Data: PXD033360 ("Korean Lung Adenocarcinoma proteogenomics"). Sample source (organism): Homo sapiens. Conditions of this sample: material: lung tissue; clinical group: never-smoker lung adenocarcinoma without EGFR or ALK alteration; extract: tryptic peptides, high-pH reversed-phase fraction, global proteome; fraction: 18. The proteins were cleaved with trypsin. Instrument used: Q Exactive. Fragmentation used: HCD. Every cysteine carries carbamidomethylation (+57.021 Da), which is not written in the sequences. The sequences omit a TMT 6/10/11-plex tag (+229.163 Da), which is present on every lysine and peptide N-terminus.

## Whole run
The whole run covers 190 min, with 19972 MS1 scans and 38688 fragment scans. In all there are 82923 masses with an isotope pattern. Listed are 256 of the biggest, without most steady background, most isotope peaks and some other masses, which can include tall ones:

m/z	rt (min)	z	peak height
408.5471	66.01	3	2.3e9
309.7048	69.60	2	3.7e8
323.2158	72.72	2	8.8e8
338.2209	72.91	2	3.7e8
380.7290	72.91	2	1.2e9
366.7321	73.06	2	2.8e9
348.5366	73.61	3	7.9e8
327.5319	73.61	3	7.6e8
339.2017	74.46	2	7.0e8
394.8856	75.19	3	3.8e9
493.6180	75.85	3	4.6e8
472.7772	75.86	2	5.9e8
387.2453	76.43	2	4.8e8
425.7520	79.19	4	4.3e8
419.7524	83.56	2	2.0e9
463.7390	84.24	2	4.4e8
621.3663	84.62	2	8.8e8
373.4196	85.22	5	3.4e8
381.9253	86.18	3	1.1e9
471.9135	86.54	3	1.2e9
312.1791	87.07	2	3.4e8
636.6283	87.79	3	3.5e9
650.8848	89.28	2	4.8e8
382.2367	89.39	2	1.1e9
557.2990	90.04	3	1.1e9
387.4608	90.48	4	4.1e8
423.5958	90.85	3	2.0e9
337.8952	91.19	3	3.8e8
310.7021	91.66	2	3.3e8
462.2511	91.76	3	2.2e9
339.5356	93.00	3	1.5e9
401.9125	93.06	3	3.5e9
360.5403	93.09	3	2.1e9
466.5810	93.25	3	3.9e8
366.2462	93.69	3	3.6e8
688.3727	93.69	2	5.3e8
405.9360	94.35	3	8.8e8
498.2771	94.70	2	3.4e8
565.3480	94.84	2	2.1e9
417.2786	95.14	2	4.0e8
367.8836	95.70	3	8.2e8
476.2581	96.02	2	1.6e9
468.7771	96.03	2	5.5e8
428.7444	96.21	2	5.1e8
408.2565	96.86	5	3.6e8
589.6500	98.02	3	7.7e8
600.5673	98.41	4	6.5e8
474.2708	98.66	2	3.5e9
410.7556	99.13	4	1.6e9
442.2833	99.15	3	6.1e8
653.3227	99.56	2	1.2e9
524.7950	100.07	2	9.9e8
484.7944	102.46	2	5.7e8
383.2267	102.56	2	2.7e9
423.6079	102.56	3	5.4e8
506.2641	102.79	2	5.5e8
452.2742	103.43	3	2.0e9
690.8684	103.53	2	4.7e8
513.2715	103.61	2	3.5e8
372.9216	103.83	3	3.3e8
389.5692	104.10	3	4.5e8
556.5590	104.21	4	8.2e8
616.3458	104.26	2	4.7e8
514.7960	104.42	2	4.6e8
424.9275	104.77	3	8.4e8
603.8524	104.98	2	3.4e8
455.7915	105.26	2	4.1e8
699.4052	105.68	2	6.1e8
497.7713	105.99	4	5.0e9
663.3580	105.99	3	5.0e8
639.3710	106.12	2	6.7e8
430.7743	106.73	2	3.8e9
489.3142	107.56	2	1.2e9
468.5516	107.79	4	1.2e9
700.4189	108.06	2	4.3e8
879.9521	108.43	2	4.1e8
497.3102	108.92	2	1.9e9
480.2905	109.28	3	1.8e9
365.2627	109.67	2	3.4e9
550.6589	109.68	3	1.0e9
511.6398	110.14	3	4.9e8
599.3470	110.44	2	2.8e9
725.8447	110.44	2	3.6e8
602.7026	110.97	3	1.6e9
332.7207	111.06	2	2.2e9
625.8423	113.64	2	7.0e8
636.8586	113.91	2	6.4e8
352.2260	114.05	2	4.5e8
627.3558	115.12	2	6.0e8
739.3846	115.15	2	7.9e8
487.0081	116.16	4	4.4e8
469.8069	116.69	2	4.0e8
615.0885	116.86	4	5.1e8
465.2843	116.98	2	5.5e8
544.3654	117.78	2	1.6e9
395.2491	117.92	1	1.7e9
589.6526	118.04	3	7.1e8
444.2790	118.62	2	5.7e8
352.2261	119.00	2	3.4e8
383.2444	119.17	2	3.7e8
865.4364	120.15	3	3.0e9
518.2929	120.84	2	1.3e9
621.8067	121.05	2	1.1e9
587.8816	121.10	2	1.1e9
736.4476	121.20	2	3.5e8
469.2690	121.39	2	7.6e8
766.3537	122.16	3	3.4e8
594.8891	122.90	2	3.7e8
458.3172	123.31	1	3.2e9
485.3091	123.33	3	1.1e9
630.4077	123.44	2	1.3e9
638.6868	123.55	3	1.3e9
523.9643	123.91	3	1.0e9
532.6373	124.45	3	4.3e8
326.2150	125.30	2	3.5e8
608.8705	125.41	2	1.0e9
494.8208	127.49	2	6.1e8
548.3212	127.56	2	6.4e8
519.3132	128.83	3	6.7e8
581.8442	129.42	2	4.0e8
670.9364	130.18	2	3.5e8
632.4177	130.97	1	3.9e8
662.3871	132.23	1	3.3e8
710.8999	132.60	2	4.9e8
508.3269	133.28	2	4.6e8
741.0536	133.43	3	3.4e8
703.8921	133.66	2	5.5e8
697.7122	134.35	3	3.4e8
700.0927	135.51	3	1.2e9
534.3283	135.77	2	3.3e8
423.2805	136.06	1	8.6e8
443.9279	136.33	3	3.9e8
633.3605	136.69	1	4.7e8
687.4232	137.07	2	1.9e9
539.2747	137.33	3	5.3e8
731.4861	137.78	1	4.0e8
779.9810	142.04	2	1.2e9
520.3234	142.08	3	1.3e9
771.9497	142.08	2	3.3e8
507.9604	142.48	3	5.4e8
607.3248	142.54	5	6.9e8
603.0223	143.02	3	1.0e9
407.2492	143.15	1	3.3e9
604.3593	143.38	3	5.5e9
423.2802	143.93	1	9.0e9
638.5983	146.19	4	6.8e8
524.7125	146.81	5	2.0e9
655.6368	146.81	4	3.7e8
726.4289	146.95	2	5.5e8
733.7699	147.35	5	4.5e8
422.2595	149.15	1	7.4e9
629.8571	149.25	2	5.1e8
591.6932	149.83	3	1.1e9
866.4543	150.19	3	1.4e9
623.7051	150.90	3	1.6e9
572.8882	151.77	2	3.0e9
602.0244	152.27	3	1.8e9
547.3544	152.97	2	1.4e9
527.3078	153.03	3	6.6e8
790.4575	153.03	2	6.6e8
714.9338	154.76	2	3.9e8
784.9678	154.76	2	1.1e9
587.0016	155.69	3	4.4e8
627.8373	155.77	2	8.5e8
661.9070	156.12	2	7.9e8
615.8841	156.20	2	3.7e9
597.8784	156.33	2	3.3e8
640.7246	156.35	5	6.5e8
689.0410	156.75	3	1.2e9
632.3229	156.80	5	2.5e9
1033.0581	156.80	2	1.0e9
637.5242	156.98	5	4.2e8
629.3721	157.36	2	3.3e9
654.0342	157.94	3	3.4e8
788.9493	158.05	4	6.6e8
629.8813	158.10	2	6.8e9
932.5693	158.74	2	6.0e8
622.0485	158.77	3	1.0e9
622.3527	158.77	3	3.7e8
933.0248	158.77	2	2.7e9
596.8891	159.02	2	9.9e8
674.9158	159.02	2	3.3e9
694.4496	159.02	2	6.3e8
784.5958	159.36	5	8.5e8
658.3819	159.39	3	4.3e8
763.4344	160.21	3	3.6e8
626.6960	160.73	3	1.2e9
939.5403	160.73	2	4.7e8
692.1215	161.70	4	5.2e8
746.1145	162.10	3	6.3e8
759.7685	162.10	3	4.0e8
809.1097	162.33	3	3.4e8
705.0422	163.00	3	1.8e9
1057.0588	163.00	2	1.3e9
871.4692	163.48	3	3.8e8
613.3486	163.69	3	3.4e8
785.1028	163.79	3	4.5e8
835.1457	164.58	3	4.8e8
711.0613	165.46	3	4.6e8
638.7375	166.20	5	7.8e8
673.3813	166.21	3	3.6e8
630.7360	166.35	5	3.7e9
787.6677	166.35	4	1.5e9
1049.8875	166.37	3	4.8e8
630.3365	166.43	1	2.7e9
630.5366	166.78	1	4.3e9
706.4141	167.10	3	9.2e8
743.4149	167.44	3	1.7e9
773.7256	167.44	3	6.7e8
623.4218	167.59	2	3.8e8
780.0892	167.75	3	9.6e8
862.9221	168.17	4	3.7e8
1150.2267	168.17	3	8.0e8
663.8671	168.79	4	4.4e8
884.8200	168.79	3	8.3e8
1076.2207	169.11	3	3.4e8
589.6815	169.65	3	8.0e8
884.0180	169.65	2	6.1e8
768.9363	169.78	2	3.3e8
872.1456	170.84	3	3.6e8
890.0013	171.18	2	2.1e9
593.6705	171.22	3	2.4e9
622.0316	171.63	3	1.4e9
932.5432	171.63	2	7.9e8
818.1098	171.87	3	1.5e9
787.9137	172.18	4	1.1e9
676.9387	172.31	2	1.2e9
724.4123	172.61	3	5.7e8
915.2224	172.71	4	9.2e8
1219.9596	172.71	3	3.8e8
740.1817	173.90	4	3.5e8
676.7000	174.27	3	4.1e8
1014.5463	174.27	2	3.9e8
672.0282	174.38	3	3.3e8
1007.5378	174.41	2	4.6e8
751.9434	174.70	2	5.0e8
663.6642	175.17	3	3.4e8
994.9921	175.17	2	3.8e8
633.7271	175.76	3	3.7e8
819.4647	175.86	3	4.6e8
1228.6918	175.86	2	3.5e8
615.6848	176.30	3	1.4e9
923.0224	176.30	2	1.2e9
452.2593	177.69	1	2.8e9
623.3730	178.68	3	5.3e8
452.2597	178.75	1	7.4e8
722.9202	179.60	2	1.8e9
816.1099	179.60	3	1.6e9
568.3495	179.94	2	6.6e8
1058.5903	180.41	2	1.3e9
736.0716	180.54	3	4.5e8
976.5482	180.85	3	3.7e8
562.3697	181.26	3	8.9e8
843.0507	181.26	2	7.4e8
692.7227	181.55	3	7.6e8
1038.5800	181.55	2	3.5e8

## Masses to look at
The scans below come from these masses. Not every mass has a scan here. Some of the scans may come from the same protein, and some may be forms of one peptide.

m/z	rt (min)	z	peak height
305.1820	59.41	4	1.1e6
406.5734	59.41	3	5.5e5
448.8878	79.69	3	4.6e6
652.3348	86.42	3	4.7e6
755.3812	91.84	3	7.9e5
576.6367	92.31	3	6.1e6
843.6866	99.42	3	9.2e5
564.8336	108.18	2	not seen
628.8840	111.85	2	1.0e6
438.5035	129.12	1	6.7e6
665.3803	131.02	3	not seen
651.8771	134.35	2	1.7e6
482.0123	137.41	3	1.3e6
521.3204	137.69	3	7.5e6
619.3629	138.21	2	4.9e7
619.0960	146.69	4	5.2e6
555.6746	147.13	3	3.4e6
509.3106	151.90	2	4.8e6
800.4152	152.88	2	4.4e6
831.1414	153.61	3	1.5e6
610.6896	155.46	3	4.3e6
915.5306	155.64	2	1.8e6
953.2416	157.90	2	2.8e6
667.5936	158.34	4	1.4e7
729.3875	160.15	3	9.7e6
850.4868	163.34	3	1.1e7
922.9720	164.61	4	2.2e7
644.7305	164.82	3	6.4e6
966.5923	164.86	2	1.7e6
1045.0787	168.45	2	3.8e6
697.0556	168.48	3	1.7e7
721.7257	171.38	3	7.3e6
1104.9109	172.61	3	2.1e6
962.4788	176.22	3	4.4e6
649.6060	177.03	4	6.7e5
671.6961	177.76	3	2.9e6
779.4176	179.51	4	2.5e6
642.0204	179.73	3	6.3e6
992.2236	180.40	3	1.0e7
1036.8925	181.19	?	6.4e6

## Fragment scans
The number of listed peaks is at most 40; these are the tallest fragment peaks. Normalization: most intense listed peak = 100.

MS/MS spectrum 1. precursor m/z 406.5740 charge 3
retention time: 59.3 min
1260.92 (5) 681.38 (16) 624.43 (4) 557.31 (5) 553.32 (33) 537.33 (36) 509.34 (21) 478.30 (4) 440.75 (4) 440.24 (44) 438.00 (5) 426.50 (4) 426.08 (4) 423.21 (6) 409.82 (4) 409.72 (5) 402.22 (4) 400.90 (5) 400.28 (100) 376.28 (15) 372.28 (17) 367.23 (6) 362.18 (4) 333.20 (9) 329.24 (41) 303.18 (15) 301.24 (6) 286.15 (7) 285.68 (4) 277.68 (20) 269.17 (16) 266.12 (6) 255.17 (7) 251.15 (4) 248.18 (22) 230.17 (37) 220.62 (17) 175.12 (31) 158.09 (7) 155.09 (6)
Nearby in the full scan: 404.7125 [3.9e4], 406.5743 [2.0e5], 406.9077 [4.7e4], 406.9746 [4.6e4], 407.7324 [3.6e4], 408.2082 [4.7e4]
Leading candidate: VAHQLHQR - firm
From: Sushi domain-containing protein 2 (SUSD2, Q9UGT4)
Labelled peaks:
ion	m/z
y(1)-NH3	158.09
y(1)	175.12
y(3)++	220.62
tag ion	230.17
internal LH	251.15
internal HQ	266.12
b(3)++	269.17
y(2)-NH3	286.15
a(1)	301.24
y(2)	303.18
b(1)	329.24
b(4)++	333.20
a(2)	372.28
b(2)	400.28
parent-NH3+++	400.90
y(6)++	409.72
y(3)-NH3	423.21
y(3)	440.24
a(3)	509.34
b(3)	537.33
y(4)	553.32
y(5)	681.38

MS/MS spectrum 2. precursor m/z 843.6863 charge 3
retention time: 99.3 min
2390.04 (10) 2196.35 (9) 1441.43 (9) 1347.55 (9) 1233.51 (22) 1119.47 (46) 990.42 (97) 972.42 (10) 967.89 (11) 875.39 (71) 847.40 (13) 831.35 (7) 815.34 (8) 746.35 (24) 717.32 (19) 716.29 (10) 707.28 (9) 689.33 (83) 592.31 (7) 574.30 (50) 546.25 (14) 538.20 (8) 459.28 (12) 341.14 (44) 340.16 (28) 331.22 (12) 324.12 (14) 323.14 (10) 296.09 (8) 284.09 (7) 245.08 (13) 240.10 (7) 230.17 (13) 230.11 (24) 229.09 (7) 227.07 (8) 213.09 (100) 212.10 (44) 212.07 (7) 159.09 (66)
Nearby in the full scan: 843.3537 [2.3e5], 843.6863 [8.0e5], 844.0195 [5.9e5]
Leading candidate: TQDDGEDENNTWNGNSTQQM[+15.9949] - good
From: UBX domain-containing protein 4 (UBXN4, Q92575)
Labelled peaks:
ion	m/z
Imm-W	159.09
internal ED-H2O	227.07
internal NN	229.09
y(2)-CH4SO	230.11
tag ion	230.17
internal ED	245.08
b(1)	331.22
b(2)	459.28
y(5)-CH4SO	546.25
b(3)	574.30
b(4)	689.33
y(7)-CH4SO	717.32
b(5)	746.35
y(8)-CH4SO	831.35
a(6)	847.40
b(6)	875.39
b(7)	990.42
b(8)	1119.47
b(9)	1233.51
b(10)	1347.55

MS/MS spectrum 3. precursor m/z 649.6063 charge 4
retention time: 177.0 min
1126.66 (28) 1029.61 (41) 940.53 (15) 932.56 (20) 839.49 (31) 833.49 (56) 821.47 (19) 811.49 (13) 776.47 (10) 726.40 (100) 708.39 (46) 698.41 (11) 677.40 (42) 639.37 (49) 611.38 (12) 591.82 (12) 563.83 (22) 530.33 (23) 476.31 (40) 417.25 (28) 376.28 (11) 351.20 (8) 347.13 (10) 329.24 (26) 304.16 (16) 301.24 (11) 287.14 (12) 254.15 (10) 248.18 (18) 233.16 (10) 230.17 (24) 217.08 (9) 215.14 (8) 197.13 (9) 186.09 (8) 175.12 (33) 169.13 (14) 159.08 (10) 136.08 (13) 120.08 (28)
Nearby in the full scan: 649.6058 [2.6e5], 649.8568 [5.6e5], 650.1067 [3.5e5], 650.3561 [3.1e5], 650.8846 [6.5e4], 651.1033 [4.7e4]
Leading candidate: VFYSITGQGADTPPVGVFIIER - firm
From: Cadherin-1 (CDH1, P12830)
Labelled peaks:
ion	m/z
Imm-F	120.08
Imm-Y	136.08
internal TG	159.08
internal PV-CO	169.13
y(1)	175.12
internal GQ	186.09
internal PV	197.13
internal IT	215.14
internal DT	217.08
tag ion	230.17
internal PVG	254.15
y(2)-NH3	287.14
a(1)	301.24
y(2)	304.16
b(1)	329.24
internal PPVG	351.20
y(3)	417.25
b(2)	476.31
y(4)	530.33
y(10)++	563.83
a(3)	611.38
b(3)	639.37
y(5)	677.40
a(4)	698.41
b(4)-H2O	708.39
b(4)	726.40
y(6)	776.47
a(5)	811.49
b(5)-H2O	821.47
y(7)	833.49
b(5)	839.49
y(8)	932.56
b(6)	940.53
y(9)	1029.61
y(10)	1126.66

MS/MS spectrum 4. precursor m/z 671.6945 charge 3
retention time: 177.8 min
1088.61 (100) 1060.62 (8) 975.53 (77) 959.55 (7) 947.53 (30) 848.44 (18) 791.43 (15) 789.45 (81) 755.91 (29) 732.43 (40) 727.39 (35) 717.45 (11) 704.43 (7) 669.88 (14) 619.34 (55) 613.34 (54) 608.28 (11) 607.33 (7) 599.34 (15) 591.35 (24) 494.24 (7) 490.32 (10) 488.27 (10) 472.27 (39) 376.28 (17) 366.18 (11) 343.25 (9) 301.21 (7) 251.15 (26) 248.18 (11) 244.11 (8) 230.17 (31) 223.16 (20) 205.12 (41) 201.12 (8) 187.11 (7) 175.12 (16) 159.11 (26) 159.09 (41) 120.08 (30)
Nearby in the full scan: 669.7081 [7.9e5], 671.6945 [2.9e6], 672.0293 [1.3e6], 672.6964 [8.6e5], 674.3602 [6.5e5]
Leading candidate: AGNFIGWLHIDGANLSV - firm
From: Staphylococcal nuclease domain-containing protein 1 (SND1, Q7KZF4)
Labelled peaks:
ion	m/z
Imm-F	120.08
Imm-W	159.09
y(2)-H2O	187.11
internal LS	201.12
y(2)	205.12
internal LH-CO	223.16
tag ion	230.17
internal GW	244.11
internal LH	251.15
b(1)	301.21
internal HID	366.18
b(3)	472.27
a(4)	591.35
b(9)++	613.34
b(4)	619.34
b(10)++	669.88
a(5)	704.43
b(11)++	727.39
b(5)	732.43
b(12)++	755.91
b(6)	789.45
b(13)++	791.43
b(14)++	848.44
a(7)	947.53
b(7)	975.53
a(8)	1060.62
b(8)	1088.61

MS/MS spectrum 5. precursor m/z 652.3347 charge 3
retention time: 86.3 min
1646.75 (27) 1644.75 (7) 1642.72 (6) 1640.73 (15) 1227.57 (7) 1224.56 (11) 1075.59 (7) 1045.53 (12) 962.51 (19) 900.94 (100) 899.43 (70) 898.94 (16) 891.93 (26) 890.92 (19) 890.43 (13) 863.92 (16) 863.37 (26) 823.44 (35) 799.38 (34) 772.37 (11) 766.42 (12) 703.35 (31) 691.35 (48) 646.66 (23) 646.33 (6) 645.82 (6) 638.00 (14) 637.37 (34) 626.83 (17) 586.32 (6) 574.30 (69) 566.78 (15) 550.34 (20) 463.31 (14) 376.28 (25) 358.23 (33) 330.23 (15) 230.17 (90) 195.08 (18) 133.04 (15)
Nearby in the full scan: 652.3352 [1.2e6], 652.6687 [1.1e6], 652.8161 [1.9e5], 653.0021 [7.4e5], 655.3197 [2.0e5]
Leading candidate: QTDECIRGESSSK - firm
From: Rho guanine nucleotide exchange factor 6 (ARHGEF6, Q15052)
Labelled peaks:
ion	m/z
Imm-C(cam)	133.04
tag ion	230.17
a(1)	330.23
b(1)	358.23
y(1)	376.28
y(2)	463.31
y(3)	550.34
b(7)++	566.78
b(3)	574.30
y(9)++	626.83
y(4)	637.37
parent-H2O+++	646.33
parent-NH3+++	646.66
y(10)++	691.35
b(4)	703.35
y(5)	766.42
y(6)	823.44
y(7)-NH3	962.51
y(8)-NH3	1075.59

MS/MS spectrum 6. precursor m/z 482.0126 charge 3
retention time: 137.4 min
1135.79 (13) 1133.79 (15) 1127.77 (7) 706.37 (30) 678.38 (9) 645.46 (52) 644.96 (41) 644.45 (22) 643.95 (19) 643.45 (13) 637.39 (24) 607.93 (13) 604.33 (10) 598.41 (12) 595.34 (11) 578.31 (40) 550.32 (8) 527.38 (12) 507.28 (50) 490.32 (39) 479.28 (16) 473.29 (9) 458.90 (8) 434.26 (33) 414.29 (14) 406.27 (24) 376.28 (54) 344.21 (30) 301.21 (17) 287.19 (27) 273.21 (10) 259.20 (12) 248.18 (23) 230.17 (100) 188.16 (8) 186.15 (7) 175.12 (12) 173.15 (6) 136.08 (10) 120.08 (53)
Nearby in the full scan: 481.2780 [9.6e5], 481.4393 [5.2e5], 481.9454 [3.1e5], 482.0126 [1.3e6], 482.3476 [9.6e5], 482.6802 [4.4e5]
Leading candidate: ALIALKK - fair; or ALLALKK - speculative
From: DNA-binding protein SMUBP-2 (IGHMBP2, P38935) (or a close relative)
Labelled peaks for the leading candidate:
ion	m/z
tag ion	230.17
a(1)	273.21
b(1)	301.21
y(1)	376.28
b(2)	414.29
b(3)	527.38
b(4)	598.41

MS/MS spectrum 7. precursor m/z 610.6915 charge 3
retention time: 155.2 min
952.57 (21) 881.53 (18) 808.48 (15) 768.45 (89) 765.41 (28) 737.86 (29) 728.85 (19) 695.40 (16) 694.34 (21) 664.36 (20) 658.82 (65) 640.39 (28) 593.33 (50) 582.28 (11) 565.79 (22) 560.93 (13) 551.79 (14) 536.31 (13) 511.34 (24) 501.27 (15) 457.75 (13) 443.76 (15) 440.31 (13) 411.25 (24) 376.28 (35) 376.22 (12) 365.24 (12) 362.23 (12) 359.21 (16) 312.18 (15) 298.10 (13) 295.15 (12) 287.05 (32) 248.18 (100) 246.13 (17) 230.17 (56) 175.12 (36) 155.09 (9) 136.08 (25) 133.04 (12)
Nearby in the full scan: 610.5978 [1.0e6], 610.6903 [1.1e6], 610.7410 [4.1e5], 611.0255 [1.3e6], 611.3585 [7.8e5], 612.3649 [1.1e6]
Leading candidate: PLAEQIAITAGCK - firm
From: Liver carboxylesterase 1 (CES1, P23141)
Labelled peaks:
ion	m/z
Imm-C(cam)	133.04
tag ion	230.17
y(1)	376.28
b(2)	440.31
b(3)	511.34
y(2)	536.31
y(3)	593.33
b(4)	640.39
y(4)	664.36
y(5)	765.41
b(5)	768.45
b(6)	881.53
b(7)	952.57

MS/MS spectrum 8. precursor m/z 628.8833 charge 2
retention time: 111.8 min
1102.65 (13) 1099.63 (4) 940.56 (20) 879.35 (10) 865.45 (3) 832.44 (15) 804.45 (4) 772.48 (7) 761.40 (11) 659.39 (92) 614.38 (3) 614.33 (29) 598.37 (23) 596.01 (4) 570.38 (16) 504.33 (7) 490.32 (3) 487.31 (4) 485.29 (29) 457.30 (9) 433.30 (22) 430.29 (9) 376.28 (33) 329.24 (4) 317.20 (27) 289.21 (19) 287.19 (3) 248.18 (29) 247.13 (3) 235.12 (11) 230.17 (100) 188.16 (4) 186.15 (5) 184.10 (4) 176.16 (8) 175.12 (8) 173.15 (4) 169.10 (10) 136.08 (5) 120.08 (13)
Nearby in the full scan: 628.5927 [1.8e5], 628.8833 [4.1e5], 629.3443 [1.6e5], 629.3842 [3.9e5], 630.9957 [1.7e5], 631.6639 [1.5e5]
Leading candidate: SPAIPEGK - firm
From: Brefeldin A-inhibited guanine nucleotide-exchange protein 3 (ARFGEF3, Q5TH69)
Labelled peaks:
ion	m/z
internal PA	169.10
tag ion	230.17
a(1)	289.21
b(1)	317.20
y(1)	376.28
y(2)	433.30
a(3)	457.30
b(3)	485.29
a(4)	570.38
b(4)	598.37
y(4)	659.39
y(5)	772.48
y(7)	940.56

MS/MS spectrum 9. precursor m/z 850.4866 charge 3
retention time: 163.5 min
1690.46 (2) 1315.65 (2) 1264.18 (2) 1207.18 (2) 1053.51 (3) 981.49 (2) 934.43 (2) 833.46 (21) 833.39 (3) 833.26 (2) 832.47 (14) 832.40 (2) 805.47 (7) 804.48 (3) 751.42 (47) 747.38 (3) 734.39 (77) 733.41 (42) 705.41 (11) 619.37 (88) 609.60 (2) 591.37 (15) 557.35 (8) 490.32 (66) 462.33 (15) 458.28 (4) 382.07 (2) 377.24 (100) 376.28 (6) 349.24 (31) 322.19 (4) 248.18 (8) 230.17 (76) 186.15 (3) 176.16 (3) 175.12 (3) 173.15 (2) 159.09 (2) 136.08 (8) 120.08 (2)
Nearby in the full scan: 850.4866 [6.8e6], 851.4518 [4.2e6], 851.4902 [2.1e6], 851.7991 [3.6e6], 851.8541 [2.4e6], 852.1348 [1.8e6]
Leading candidate: no confident match

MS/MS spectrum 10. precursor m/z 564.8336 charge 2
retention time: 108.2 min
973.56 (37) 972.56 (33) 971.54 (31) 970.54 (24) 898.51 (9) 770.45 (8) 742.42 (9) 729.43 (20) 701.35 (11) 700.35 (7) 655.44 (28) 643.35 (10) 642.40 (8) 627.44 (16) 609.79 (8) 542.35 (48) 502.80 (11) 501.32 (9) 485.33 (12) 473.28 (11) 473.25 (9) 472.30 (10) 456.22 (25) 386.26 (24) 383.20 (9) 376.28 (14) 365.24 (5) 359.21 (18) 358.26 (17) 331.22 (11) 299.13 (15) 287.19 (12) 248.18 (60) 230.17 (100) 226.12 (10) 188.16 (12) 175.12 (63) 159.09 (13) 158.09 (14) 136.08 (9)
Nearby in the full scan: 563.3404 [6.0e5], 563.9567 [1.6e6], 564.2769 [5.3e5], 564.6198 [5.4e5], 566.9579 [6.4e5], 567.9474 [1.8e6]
Leading candidate: EILGSPQR - firm
From: Brefeldin A-inhibited guanine nucleotide-exchange protein 3 (ARFGEF3, Q5TH69)
Labelled peaks:
ion	m/z
y(1)-NH3	158.09
y(1)	175.12
tag ion	230.17
a(1)	331.22
b(1)	359.21
y(3)-NH3	383.20
b(2)	472.30
b(4)	642.40
b(5)	729.43
y(7)	770.45

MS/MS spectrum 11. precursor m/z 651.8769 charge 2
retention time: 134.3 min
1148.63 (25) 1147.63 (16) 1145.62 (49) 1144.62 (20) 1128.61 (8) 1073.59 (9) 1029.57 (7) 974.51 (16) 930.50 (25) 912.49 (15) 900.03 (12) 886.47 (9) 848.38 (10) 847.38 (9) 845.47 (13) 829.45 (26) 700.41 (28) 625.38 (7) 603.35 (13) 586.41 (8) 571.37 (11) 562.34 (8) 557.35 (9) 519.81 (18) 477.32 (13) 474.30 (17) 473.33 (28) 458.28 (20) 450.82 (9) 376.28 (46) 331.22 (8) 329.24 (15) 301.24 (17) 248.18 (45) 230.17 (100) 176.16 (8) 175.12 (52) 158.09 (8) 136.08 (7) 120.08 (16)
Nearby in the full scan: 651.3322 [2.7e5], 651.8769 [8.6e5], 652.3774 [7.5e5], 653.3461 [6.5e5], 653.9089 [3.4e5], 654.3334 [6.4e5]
Leading candidate: VELEETVVR - firm
From: Voltage-gated chloride channel TMC4 (TMC4, Q7Z404)
Labelled peaks:
ion	m/z
y(1)-NH3	158.09
y(1)	175.12
tag ion	230.17
a(1)	301.24
b(1)	329.24
b(2)	458.28
y(4)	474.30
b(3)	571.37
y(5)	603.35
b(4)	700.41
b(5)	829.45
y(7)	845.47
b(6)-H2O	912.49
b(6)	930.50
y(8)	974.51
b(7)	1029.57

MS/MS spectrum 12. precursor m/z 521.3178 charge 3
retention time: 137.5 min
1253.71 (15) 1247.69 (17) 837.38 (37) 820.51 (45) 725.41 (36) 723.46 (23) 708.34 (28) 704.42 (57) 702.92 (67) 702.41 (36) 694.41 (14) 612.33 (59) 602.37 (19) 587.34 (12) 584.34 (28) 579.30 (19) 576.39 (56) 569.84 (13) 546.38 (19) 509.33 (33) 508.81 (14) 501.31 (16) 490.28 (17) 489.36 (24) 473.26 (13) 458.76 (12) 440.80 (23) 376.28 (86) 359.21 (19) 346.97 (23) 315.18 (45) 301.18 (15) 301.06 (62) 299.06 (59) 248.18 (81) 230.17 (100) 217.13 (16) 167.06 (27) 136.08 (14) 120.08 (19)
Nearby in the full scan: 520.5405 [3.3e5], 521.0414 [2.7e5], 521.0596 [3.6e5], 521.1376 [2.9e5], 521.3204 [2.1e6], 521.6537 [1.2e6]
Leading candidate: ENRLPFSIK - firm
From: Ankyrin-3 (ANK3, Q12955)
Labelled peaks:
ion	m/z
Imm-F	120.08
tag ion	230.17
b(3)++	315.18
b(1)	359.21
y(1)	376.28
b(2)	473.26
y(2)	489.36
y(3)	576.39
y(8)++	602.37
b(3)-NH3	612.33
y(4)	723.46
b(4)-NH3	725.41
y(5)	820.51

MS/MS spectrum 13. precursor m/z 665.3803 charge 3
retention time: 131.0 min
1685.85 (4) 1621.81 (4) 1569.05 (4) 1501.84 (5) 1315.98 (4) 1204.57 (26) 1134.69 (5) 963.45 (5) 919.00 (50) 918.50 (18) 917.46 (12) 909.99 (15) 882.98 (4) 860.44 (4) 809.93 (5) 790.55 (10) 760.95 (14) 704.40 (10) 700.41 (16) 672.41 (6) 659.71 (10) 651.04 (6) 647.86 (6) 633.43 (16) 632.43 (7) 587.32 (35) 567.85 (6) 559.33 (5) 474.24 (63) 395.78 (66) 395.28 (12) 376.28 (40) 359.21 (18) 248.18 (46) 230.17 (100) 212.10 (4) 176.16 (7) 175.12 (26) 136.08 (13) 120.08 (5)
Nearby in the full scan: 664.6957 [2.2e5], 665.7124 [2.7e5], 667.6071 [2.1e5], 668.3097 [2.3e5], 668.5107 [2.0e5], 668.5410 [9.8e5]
Leading candidate: EDLLCGATDGKK - firm
From: Cation-independent mannose-6-phosphate receptor (IGF2R, P11717)
Labelled peaks:
ion	m/z
tag ion	230.17
b(1)	359.21
y(1)	376.28
y(3)++	395.78
b(2)	474.24
a(3)	559.33
y(7)++	567.85
b(3)	587.32
y(8)++	647.86
parent-NH3+++	659.71
a(4)	672.41
b(4)	700.41
y(9)++	704.40
y(10)++	760.95
y(3)	790.55
b(11)++	809.93
b(5)	860.44
b(6)	917.46
y(7)	1134.69
b(9)	1204.57

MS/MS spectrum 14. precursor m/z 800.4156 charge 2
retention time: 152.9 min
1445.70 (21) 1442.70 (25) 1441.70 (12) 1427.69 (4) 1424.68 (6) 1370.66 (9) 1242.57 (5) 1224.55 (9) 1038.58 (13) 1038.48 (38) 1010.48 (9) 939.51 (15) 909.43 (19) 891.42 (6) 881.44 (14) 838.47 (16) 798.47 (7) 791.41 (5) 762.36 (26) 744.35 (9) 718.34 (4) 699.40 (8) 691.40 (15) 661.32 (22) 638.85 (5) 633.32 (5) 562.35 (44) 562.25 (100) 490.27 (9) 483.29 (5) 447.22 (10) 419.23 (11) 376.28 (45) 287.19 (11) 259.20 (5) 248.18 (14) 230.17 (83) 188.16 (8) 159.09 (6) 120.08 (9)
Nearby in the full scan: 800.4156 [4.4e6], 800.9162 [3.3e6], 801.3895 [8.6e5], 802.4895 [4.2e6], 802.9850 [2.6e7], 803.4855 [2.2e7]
Leading candidate: GCDVTFEWK - firm
From: Cation-independent mannose-6-phosphate receptor (IGF2R, P11717)
Labelled peaks:
ion	m/z
Imm-F	120.08
Imm-W	159.09
tag ion	230.17
a(1)	259.20
b(1)	287.19
y(1)	376.28
a(2)	419.23
b(2)	447.22
b(3)	562.25
y(2)	562.35
a(4)	633.32
b(4)	661.32
y(3)	691.40
b(5)-H2O	744.35
b(5)	762.36
parent-H2O++	791.41
y(4)	838.47
a(6)	881.44
b(6)-H2O	891.42
b(6)	909.43
y(5)	939.51
a(7)	1010.48
b(7)	1038.48
y(6)	1038.58
b(8)	1224.55

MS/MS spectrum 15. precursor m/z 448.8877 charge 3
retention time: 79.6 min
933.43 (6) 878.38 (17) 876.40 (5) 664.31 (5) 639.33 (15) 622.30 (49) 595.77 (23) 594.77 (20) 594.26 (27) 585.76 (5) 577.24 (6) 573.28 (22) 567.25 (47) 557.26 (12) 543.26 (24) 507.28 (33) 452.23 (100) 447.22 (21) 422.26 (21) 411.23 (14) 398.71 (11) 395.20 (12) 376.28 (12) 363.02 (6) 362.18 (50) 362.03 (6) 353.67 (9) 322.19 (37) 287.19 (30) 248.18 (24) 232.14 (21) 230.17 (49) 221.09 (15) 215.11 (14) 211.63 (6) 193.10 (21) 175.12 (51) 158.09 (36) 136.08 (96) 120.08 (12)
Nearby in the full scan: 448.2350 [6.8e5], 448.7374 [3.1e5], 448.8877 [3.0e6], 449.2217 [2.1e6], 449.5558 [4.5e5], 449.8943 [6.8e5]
Leading candidate: GYGDRDGYGR - firm
From: RNA binding motif protein, X-linked-like-1 (RBMXL1, Q96E39)
Labelled peaks:
ion	m/z
Imm-Y	136.08
y(1)-NH3	158.09
y(1)	175.12
internal YG-CO	193.10
y(2)-NH3	215.11
internal YG	221.09
tag ion	230.17
y(2)	232.14
b(1)	287.19
y(6)-NH3++	353.67
y(6)++	362.18
y(3)	395.20
a(2)	422.26
b(6)++	447.22
y(4)	452.23
b(3)	507.28
b(8)++	557.26
y(5)	567.25
b(4)	622.30
b(6)-NH3	876.40
y(8)-NH3	878.38
b(7)-NH3	933.43

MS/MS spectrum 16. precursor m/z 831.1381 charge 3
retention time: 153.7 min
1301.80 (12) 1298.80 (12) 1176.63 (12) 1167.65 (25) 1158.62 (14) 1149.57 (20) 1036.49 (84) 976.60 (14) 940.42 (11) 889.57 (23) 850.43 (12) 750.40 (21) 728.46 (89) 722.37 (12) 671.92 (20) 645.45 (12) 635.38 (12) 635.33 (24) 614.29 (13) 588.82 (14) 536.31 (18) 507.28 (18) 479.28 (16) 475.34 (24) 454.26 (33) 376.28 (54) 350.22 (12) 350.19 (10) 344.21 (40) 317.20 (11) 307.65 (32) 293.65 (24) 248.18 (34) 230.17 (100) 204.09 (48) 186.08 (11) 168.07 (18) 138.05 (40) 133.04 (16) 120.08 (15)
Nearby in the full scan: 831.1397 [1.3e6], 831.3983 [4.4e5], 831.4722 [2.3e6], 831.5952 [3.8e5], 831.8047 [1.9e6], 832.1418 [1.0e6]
Leading candidate: NYQSQADIPIRSPFGIVK - firm
From: Zinc finger protein 638 (ZNF638, Q14966)
Labelled peaks:
ion	m/z
Imm-F	120.08
tag ion	230.17
b(1)	344.21
y(1)	376.28
y(2)	475.34
a(2)	479.28
b(2)	507.28
b(3)	635.33
y(4)	645.45
y(10)++	671.92
b(4)	722.37
y(11)++	728.46
b(5)	850.43
y(6)	889.57
y(7)	976.60
b(7)	1036.49
b(8)	1149.57

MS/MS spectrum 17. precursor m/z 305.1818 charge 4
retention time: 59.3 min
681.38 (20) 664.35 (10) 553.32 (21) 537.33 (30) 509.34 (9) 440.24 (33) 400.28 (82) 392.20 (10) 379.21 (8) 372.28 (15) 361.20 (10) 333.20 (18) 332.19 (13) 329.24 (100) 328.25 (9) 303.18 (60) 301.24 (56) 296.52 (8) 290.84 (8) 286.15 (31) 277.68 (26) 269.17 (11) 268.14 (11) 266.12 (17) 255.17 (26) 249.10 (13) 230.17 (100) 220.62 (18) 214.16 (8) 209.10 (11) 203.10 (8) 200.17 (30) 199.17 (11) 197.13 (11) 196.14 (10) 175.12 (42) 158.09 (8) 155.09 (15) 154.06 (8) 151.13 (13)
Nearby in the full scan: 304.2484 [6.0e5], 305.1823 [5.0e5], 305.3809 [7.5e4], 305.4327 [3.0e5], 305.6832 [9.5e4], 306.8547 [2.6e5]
Same neutral mass as scan 1, in a different charge state and at about the same time. Recurring here: that scan's b(3)++, b(4)++, y(1), y(2), y(3), y(3)++, y(4) and y(5).
Leading candidate: VAHQLHQR - firm
From: Sushi domain-containing protein 2 (SUSD2, Q9UGT4)
Labelled peaks:
ion	m/z
y(1)-NH3	158.09
y(1)	175.12
internal AH	209.10
y(3)++	220.62
tag ion	230.17
internal HQ	266.12
b(3)++	269.17
y(2)-NH3	286.15
a(1)	301.24
y(2)	303.18
b(1)	329.24
b(4)++	333.20
a(2)	372.28
internal HQL	379.21
b(2)	400.28
y(3)	440.24
a(3)	509.34
b(3)	537.33
y(4)	553.32
y(5)-NH3	664.35
y(5)	681.38

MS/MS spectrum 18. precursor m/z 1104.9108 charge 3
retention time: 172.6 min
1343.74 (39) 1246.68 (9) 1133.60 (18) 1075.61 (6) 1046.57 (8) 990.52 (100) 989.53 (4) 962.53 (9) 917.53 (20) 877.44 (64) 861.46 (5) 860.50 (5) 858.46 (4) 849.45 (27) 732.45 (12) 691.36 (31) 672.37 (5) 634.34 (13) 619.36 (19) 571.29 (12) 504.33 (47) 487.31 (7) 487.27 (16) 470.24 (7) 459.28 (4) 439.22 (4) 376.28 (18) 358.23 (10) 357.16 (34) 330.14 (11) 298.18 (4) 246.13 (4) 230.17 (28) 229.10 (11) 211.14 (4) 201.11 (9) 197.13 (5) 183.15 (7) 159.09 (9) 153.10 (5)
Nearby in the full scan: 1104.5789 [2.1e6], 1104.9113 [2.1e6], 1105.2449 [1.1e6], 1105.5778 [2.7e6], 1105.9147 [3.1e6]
Leading candidate: QEFGWLIPM[+15.9949]QLMSYPLSEGQLDQK - tentative; or QEFGWLIPMQLM[+15.9949]SYPLSEGQLDQK - tentative
From: Liver carboxylesterase 1 (CES1, P23141)
Labelled peaks for the leading candidate:
ion	m/z
Imm-W	159.09
internal IP-CO	183.15
internal IP	211.14
tag ion	230.17
internal PLS	298.18
b(1)	358.23
y(1)	376.28
a(2)	459.28
b(2)-NH3	470.24
b(2)	487.27
y(2)-NH3	487.31
y(2)	504.33
y(3)	619.36
b(3)	634.34
y(10)++	672.37
b(4)	691.36
y(4)	732.45
a(5)	849.45
y(5)	860.50
b(5)	877.44
y(6)	917.53
a(6)	962.53
b(6)	990.52
y(7)	1046.57
y(8)	1133.60
y(9)	1246.68
y(10)	1343.74

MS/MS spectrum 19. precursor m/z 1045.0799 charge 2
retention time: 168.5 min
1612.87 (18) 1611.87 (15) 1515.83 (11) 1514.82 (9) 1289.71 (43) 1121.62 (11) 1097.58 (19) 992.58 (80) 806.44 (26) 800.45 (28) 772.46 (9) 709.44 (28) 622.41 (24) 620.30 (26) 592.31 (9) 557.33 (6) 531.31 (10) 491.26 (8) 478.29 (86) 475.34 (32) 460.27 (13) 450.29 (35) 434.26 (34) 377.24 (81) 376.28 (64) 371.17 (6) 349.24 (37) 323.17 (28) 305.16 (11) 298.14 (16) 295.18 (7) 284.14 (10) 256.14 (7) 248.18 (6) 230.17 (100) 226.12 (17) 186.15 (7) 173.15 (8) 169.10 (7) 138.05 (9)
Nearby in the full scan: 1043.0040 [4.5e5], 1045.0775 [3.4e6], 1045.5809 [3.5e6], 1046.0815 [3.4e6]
Leading candidate: FTPPQPAEPWSFVK - firm
From: Liver carboxylesterase 1 (CES1, P23141)
Labelled peaks:
ion	m/z
internal PA	169.10
internal PQ	226.12
tag ion	230.17
internal PW-CO	256.14
internal PW	284.14
internal PAE	298.14
internal PPQ	323.17
a(1)	349.24
internal PWS	371.17
y(1)	376.28
b(1)	377.24
a(2)	450.29
b(2)-H2O	460.27
y(2)	475.34
b(2)	478.29
internal PPQPA	491.26
b(3)-H2O	557.33
internal PPQPAE	620.30
y(3)	622.41
y(4)	709.44
a(5)	772.46
b(5)	800.45
y(12)++	806.44
y(6)	992.58
b(8)	1097.58
y(7)	1121.62
y(9)	1289.71
y(11)	1514.82
y(11) isotope	1515.83
y(12)	1611.87
y(12) isotope	1612.87

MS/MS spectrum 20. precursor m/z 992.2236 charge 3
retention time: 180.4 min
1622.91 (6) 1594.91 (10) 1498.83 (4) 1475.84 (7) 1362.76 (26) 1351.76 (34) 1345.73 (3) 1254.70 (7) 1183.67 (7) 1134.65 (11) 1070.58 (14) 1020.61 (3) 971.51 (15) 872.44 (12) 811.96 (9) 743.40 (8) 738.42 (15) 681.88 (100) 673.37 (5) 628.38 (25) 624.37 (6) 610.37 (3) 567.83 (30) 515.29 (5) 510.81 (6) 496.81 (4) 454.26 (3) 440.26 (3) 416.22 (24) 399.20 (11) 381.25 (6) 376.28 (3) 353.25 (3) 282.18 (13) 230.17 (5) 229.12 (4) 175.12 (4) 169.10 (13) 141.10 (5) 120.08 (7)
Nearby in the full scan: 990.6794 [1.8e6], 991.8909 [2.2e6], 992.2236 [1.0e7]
Leading candidate: RLYGSTLNIDLFPALVVEDLVPGSR selected as M+1 - firm
From: Peroxidasin homolog (PXDN, Q92626)
Labelled peaks:
ion	m/z
Imm-F	120.08
internal PA-CO	141.10
internal PA	169.10
y(1)	175.12
internal ID	229.12
tag ion	230.17
internal PAL	282.18
internal PALV	381.25
y(4)-NH3	399.20
y(4)	416.22
b(6)++	454.26
b(7)++	510.81
y(5)	515.29
b(8)++	567.83
y(6)-H2O	610.37
b(9)++	624.37
y(6)	628.38
b(10)-NH3++	673.37
b(10)++	681.88
b(11)++	738.42
y(7)	743.40
b(12)++	811.96
y(8)	872.44
y(9)	971.51
b(7)	1020.61
y(10)	1070.58
b(8)	1134.65
y(11)	1183.67
y(12)	1254.70
b(10)-NH3	1345.73
y(13)	1351.76
b(10)	1362.76
b(11)	1475.84
y(14)	1498.83
a(12)	1594.91
b(12)	1622.91

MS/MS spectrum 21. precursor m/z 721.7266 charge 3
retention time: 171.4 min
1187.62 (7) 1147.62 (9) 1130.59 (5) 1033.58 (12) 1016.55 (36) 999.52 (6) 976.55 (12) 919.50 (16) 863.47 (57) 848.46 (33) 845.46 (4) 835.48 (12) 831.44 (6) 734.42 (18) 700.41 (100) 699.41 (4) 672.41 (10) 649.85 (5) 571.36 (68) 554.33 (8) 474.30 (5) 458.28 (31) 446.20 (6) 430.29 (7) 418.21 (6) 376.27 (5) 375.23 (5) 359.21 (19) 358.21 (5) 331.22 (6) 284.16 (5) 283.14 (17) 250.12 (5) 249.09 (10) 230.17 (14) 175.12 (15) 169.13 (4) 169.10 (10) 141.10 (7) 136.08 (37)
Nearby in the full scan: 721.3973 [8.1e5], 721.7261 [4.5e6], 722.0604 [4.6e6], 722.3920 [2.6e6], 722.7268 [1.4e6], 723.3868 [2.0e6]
Leading candidate: EVLEYLGNPANYPVSIR - firm
From: Trafficking protein particle complex subunit 4 (TRAPPC4, Q9Y296)
Labelled peaks:
ion	m/z
Imm-Y	136.08
internal PA-CO	141.10
internal PA	169.10
y(1)	175.12
tag ion	230.17
internal NPA	283.14
internal PVS	284.16
a(1)	331.22
y(3)-NH3	358.21
b(1)	359.21
y(3)	375.23
a(2)	430.29
internal PANY	446.20
b(2)	458.28
y(4)	474.30
y(5)-NH3	554.33
b(3)	571.36
a(4)	672.41
b(4)	700.41
y(6)	734.42
y(7)-NH3	831.44
a(5)	835.48
b(5)-H2O	845.46
y(7)	848.46
b(5)	863.47
y(8)	919.50
b(6)	976.55
y(9)-NH3	999.52
y(9)	1016.55
b(7)	1033.58
y(10)	1130.59
b(8)	1147.62
y(11)	1187.62

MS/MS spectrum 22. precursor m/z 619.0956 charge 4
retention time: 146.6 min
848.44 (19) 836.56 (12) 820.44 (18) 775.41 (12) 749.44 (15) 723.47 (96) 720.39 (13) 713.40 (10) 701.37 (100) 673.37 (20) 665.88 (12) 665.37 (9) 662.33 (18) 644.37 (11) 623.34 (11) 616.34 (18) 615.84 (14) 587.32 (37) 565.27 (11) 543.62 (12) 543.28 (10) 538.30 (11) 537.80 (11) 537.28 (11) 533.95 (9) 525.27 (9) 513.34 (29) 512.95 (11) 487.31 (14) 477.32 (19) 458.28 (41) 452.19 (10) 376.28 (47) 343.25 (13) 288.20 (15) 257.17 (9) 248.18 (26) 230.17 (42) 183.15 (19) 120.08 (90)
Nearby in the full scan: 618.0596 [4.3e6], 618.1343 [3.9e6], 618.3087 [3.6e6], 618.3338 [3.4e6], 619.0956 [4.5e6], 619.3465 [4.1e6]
Leading candidate: LDENFQPIAQDHLPLHK - firm
From: Peroxidasin homolog (PXDN, Q92626)
Labelled peaks:
ion	m/z
Imm-F	120.08
tag ion	230.17
y(2)++	257.17
b(1)	343.25
y(1)	376.28
internal AQDH	452.19
b(2)	458.28
y(6)++	487.31
y(2)	513.34
internal PIAQD	525.27
b(3)	587.32
y(9)++	644.37
internal PIAQDH	662.33
a(4)	673.37
b(4)	701.37
y(4)	723.47
y(11)++	749.44
a(5)	820.44
y(5)	836.56
b(5)	848.44

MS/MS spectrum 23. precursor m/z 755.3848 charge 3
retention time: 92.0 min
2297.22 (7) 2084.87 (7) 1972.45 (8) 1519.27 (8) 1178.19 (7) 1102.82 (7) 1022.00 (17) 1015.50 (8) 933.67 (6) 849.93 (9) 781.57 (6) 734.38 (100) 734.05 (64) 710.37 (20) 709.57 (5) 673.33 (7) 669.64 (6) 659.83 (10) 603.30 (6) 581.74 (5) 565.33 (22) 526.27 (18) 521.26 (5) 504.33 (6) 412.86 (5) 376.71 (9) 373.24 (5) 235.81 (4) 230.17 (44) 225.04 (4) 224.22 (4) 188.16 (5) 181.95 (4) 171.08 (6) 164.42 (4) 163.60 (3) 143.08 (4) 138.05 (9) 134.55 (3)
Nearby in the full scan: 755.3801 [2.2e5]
Leading candidate: no peptide assigned

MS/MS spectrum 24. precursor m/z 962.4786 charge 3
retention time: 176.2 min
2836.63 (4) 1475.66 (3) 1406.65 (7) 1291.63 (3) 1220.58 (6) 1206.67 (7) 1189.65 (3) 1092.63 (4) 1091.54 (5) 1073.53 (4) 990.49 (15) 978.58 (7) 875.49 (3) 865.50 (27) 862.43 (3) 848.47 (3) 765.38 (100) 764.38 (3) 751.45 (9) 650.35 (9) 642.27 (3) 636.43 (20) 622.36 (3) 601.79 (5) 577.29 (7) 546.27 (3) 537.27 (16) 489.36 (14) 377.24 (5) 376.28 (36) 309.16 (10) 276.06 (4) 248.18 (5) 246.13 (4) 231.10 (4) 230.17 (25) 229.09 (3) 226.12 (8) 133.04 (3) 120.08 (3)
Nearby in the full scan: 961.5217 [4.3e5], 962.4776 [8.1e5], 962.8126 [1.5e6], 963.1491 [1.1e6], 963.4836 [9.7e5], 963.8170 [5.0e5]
Leading candidate: FCLDPQTEADCINNINDFLK - firm
From: Rho guanine nucleotide exchange factor 6 (ARHGEF6, Q15052)
Labelled peaks:
ion	m/z
Imm-F	120.08
Imm-C(cam)	133.04
internal PQ	226.12
internal NN	229.09
tag ion	230.17
internal TE	231.10
internal DC	276.06
y(1)	376.28
b(1)	377.24
y(2)	489.36
b(2)	537.27
a(3)	622.36
y(3)	636.43
internal PQTEAD	642.27
b(3)	650.35
y(4)	751.45
b(4)	765.38
y(5)-NH3	848.47
b(5)	862.43
y(5)	865.50
y(6)	978.58
b(6)	990.49
b(7)-H2O	1073.53
b(7)	1091.54
y(7)	1092.63
y(8)-NH3	1189.65
y(8)	1206.67
b(8)	1220.58
b(9)	1291.63
b(10)	1406.65

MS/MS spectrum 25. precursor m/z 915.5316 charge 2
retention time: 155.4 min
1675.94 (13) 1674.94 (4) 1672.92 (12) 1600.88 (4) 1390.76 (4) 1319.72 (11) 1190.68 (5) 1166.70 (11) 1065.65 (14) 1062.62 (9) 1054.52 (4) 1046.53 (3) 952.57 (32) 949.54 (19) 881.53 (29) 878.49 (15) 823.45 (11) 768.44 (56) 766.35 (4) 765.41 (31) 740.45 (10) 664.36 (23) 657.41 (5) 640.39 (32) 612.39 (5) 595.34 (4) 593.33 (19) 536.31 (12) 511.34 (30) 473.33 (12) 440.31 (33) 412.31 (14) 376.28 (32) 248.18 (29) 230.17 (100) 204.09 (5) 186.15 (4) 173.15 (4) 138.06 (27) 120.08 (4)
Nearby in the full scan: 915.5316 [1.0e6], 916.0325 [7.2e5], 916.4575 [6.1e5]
Same neutral mass as scan 7, at another charge and at about the same time. The peaks in common include scan 7's b(5), b(6), b(7), y(1), y(2), y(3), y(4) and y(5).
Leading candidate: PLAEQIAITAGCK - firm
From: Liver carboxylesterase 1 (CES1, P23141)
Labelled peaks:
ion	m/z
tag ion	230.17
y(1)	376.28
a(2)	412.31
b(2)	440.31
b(3)	511.34
y(2)	536.31
y(3)	593.33
a(4)	612.39
b(4)	640.39
y(4)	664.36
a(5)	740.45
y(5)	765.41
b(5)	768.44
y(6)	878.49
b(6)	881.53
y(7)	949.54
b(7)	952.57
y(8)	1062.62
b(8)	1065.65
b(9)	1166.70
y(9)	1190.68
y(10)	1319.72
y(11)	1390.76

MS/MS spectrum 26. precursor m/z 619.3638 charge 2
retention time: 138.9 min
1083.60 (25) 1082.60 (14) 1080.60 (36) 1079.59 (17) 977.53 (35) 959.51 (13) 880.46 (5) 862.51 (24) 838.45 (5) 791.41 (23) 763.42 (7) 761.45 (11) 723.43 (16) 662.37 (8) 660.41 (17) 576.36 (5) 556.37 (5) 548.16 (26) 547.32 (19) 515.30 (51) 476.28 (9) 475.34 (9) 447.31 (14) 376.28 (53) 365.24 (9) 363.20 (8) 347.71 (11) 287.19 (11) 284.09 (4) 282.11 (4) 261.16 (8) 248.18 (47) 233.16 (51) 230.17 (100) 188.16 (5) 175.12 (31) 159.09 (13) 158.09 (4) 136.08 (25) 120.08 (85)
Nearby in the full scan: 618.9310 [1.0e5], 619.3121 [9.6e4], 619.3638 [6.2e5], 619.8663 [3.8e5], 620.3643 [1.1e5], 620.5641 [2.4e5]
Leading candidate: GLDFEAK - firm
From: Cadherin-1 (CDH1, P12830) (or a close relative)
Labelled peaks:
ion	m/z
Imm-F	120.08
tag ion	230.17
b(1)	287.19
y(1)	376.28
y(2)	447.31
b(3)	515.30
y(3)	576.36
b(4)	662.37
y(4)	723.43
a(5)	763.42
b(5)	791.41
y(5)	838.45

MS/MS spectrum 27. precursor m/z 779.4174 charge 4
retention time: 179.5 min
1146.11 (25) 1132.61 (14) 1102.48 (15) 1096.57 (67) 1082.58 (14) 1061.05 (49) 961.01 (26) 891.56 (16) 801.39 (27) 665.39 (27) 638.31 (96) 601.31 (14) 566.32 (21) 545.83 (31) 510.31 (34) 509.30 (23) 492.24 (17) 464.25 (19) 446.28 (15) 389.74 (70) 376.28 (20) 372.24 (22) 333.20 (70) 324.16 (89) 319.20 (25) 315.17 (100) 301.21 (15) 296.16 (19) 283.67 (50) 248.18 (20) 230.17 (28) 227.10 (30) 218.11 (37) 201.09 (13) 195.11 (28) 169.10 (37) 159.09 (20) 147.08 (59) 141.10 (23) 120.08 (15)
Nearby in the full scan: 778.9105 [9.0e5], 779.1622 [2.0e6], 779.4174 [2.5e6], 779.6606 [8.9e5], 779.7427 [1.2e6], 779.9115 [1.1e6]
Leading candidate: AAHGVLLQALDEMRADAEAVLAPPEPAQ selected as M+2 - firm
From: Immunity-related GTPase family Q protein (IRGQ, Q8WZA9)
Labelled peaks:
ion	m/z
internal AP-CO	141.10
y(1)	147.08
internal AP	169.10
internal PP	195.11
y(2)-NH3	201.09
y(2)	218.11
internal PE	227.10
tag ion	230.17
b(4)++	283.67
b(1)	301.21
y(3)	315.17
internal PPE	324.16
b(5)++	333.20
b(2)	372.24
b(6)++	389.74
b(7)++	446.28
internal PPEPA	492.24
b(3)	509.30
b(8)++	510.31
b(9)++	545.83
b(4)	566.32
y(6)	638.31
b(5)	665.39
b(7)	891.56
b(16)++	961.01
b(18)++	1061.05
b(19)++	1096.57
b(20)++	1146.11

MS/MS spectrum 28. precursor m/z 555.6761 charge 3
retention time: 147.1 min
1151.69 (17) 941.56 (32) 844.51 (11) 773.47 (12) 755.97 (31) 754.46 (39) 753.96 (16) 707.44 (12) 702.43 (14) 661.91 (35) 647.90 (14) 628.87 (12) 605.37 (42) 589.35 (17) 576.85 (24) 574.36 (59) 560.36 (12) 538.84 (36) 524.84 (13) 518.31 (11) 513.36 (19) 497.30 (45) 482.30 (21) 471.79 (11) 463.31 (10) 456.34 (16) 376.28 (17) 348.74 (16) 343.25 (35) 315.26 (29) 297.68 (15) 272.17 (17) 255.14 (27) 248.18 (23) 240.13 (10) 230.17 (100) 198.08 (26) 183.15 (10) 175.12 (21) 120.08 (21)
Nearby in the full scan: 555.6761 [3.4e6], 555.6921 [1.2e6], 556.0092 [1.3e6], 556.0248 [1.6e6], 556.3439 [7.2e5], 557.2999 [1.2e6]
Leading candidate: AGRPLPAALAFVPR - firm
From: E3 ubiquitin-protein ligase HECTD3 (HECTD3, Q5T447)
Labelled peaks:
ion	m/z
Imm-F	120.08
y(1)	175.12
tag ion	230.17
internal PAA	240.13
y(2)-NH3	255.14
y(2)	272.17
b(4)-NH3++	297.68
b(8)++	482.30
b(3)-NH3	497.30
y(4)	518.31
b(9)++	538.84
b(10)++	574.36
y(5)	589.35
b(11)++	647.90
y(6)	702.43
b(5)-NH3	707.44
y(7)	773.47
y(8)	844.51
y(9)	941.56
y(11)	1151.69

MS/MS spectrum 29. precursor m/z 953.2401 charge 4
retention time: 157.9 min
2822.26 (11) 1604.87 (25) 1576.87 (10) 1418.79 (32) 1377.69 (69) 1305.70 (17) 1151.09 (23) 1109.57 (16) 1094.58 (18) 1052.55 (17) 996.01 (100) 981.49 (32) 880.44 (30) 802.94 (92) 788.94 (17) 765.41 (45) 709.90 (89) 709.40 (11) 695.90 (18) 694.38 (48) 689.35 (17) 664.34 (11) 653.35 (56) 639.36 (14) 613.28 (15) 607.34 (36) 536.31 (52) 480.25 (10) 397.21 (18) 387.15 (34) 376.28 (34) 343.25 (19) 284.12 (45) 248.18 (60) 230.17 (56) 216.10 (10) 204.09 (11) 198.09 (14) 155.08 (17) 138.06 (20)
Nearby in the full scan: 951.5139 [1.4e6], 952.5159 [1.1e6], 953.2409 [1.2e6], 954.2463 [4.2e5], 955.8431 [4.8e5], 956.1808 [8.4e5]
Leading candidate: none found

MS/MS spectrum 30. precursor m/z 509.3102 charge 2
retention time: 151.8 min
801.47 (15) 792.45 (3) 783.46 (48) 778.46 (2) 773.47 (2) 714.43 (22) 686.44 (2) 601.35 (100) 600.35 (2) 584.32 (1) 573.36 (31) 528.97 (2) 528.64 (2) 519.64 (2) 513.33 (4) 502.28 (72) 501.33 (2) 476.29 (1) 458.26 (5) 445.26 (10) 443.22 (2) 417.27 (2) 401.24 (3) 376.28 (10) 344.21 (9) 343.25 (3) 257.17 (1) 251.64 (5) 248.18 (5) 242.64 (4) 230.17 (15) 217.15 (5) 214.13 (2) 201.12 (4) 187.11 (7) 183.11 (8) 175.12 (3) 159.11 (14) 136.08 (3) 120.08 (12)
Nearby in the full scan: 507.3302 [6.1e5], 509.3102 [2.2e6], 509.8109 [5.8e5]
Leading candidate: NTGVISVV - firm
From: Cadherin-1 (CDH1, P12830)
Labelled peaks:
ion	m/z
internal SV-CO	159.11
internal IS-H2O	183.11
internal SV	187.11
internal IS	201.12
y(2)	217.15
tag ion	230.17
b(1)	344.21
y(4)	417.27
b(2)	445.26
b(3)	502.28
y(6)	573.36
b(4)-NH3	584.32
b(4)	601.35
a(5)	686.44
b(5)	714.43
a(6)	773.47
b(6)-H2O	783.46
b(6)	801.47

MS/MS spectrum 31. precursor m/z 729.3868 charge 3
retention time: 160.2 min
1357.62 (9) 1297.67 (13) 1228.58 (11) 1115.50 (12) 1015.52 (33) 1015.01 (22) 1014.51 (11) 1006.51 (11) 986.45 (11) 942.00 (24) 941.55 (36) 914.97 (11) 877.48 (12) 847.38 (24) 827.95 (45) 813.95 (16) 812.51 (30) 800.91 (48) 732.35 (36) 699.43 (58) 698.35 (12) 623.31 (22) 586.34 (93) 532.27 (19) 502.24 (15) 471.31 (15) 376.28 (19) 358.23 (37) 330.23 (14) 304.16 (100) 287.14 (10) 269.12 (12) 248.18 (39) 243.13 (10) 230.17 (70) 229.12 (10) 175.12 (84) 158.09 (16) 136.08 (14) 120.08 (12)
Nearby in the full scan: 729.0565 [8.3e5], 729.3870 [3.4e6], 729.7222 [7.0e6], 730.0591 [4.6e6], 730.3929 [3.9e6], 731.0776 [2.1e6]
Leading candidate: QLDLLELERDAEVEER - firm
From: DNA-binding protein SMUBP-2 (IGHMBP2, P38935)
Labelled peaks:
ion	m/z
y(1)-NH3	158.09
y(1)	175.12
internal LD	229.12
tag ion	230.17
internal LE	243.13
y(2)-NH3	287.14
y(2)	304.16
a(1)	330.23
b(1)	358.23
b(2)	471.31
y(8)++	502.24
y(4)	532.27
b(3)	586.34
y(10)++	623.31
b(4)	699.43
y(6)	732.35
y(13)++	800.91
b(5)	812.51
b(12)++	827.95
y(7)	847.38
b(13)++	877.48
y(15)++	914.97
b(6)	941.55
b(14)++	942.00
y(8)-NH3	986.45
y(9)-NH3	1115.50
y(10)-NH3	1228.58
y(11)-NH3	1357.62

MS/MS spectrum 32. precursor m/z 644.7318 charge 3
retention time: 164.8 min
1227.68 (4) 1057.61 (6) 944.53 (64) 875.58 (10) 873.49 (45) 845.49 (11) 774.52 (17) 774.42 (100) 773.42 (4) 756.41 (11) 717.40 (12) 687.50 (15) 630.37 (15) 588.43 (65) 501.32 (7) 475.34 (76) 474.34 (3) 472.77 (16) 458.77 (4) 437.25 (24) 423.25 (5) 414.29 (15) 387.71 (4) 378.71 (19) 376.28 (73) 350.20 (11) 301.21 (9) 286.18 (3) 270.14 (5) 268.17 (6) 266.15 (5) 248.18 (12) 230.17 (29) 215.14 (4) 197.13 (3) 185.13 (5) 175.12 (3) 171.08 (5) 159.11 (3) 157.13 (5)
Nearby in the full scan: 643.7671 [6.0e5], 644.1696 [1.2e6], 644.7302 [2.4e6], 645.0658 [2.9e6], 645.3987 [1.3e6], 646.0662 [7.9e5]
Leading candidate: AISESGVALTSVLVK - firm
From: Liver carboxylesterase 1 (CES1, P23141) (or a close relative)
Labelled peaks:
ion	m/z
internal AL-CO	157.13
internal AL	185.13
internal LT-H2O	197.13
internal LT	215.14
tag ion	230.17
internal ALT-H2O	268.17
internal ALT	286.18
b(1)	301.21
y(1)	376.28
b(2)	414.29
y(2)	475.34
b(3)	501.32
y(3)	588.43
b(4)	630.37
y(4)	687.50
b(5)	717.40
b(6)-H2O	756.41
b(6)	774.42
y(5)	774.52
a(7)	845.49
b(7)	873.49
y(6)	875.58
b(8)	944.53
b(9)	1057.61
b(11)-H2O	1227.68

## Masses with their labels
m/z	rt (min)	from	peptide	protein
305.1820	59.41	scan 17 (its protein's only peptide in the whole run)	VAHQLHQR	SUSD2 (rests on one peptide)
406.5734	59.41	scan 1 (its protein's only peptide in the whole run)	VAHQLHQR	SUSD2 (rests on one peptide)
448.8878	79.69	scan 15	GYGDRDGYGR	RBMXL1
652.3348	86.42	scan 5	QTDECIRGESSSK	ARHGEF6
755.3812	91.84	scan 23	no label	-
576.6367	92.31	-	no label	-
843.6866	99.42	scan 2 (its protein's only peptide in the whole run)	TQDDGEDENNTWNGNSTQQM[+15.9949]	UBXN4 (rests on one peptide)
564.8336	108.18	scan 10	EILGSPQR	ARFGEF3
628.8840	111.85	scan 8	SPAIPEGK	ARFGEF3
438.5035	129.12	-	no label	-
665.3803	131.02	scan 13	EDLLCGATDGKK	IGF2R
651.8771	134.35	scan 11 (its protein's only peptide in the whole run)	VELEETVVR	TMC4 (rests on one peptide)
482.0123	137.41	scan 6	ALIALKK (I or L uncertain)	IGHMBP2 (or a close relative)
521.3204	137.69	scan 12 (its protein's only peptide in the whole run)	ENRLPFSIK	ANK3 (rests on one peptide)
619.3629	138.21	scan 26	GLDFEAK	CDH1 (or a close relative)
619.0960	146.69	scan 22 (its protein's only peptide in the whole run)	LDENFQPIAQDHLPLHK	PXDN (rests on one peptide)
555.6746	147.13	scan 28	AGRPLPAALAFVPR	HECTD3
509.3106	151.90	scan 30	NTGVISVV	CDH1
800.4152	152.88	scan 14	GCDVTFEWK	IGF2R
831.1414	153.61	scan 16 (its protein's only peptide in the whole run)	NYQSQADIPIRSPFGIVK	ZNF638 (rests on one peptide)
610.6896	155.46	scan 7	PLAEQIAITAGCK	CES1
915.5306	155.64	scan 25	PLAEQIAITAGCK	CES1
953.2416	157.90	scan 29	no label	-
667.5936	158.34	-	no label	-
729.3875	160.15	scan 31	QLDLLELERDAEVEER	IGHMBP2
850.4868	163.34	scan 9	no label	-
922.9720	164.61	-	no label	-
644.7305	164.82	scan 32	AISESGVALTSVLVK	CES1 (or a close relative)
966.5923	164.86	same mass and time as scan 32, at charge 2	AISESGVALTSVLVK	CES1 (or a close relative)
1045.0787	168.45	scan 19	FTPPQPAEPWSFVK	CES1
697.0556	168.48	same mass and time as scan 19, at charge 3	FTPPQPAEPWSFVK	CES1
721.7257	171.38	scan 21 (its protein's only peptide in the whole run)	EVLEYLGNPANYPVSIR	TRAPPC4 (rests on one peptide)
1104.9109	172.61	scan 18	QEFGWLIPM[+15.9949]QLMSYPLSEGQLDQK (site uncertain)	CES1
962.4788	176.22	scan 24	FCLDPQTEADCINNINDFLK	ARHGEF6
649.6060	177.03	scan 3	VFYSITGQGADTPPVGVFIIER	CDH1
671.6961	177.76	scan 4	AGNFIGWLHIDGANLSV	SND1
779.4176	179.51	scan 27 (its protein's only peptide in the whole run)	AAHGVLLQALDEMRADAEAVLAPPEPAQ selected as M+2	IRGQ (rests on one peptide)
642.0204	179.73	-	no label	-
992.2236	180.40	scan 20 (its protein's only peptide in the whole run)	RLYGSTLNIDLFPALVVEDLVPGSR selected as M+1	PXDN (rests on one peptide)
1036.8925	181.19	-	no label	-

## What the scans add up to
- Scans 3, 26 and 30: 3 peptides of Cadherin-1 (CDH1, P12830). These scans cover residues 188-209, 322-329 and 441-447 of its 882 residues. 1 of the peptides could also come from a close relative.
- Scans 5 and 24: 2 peptides of Rho guanine nucleotide exchange factor 6 (ARHGEF6, Q15052). These scans cover residues 56-75 and 759-771 of its 776 residues.
- Scans 6 and 31: 2 peptides of DNA-binding protein SMUBP-2 (IGHMBP2, P38935). These scans cover residues 13-28 and 151-157 of its 993 residues. 1 of the peptides could also come from a close relative.
- Scans 7, 18, 19, 25 and 32: 4 peptides of Liver carboxylesterase 1 (CES1, P23141). These scans cover residues 65-78, 243-257, 263-275 and 353-376 of its 567 residues. 1 of the peptides could also come from a close relative.
- Scans 8 and 10: 2 peptides of Brefeldin A-inhibited guanine nucleotide-exchange protein 3 (ARFGEF3, Q5TH69). These scans cover residues 368-375 and 538-545 of its 2177 residues.
- Scans 13 and 14: 2 peptides of Cation-independent mannose-6-phosphate receptor (IGF2R, P11717). These scans cover residues 471-482 and 1974-1982 of its 2491 residues.
- Scans 20 and 22: 2 peptides of Peroxidasin homolog (PXDN, Q92626). These scans cover residues 1084-1100 and 1203-1227 of its 1479 residues.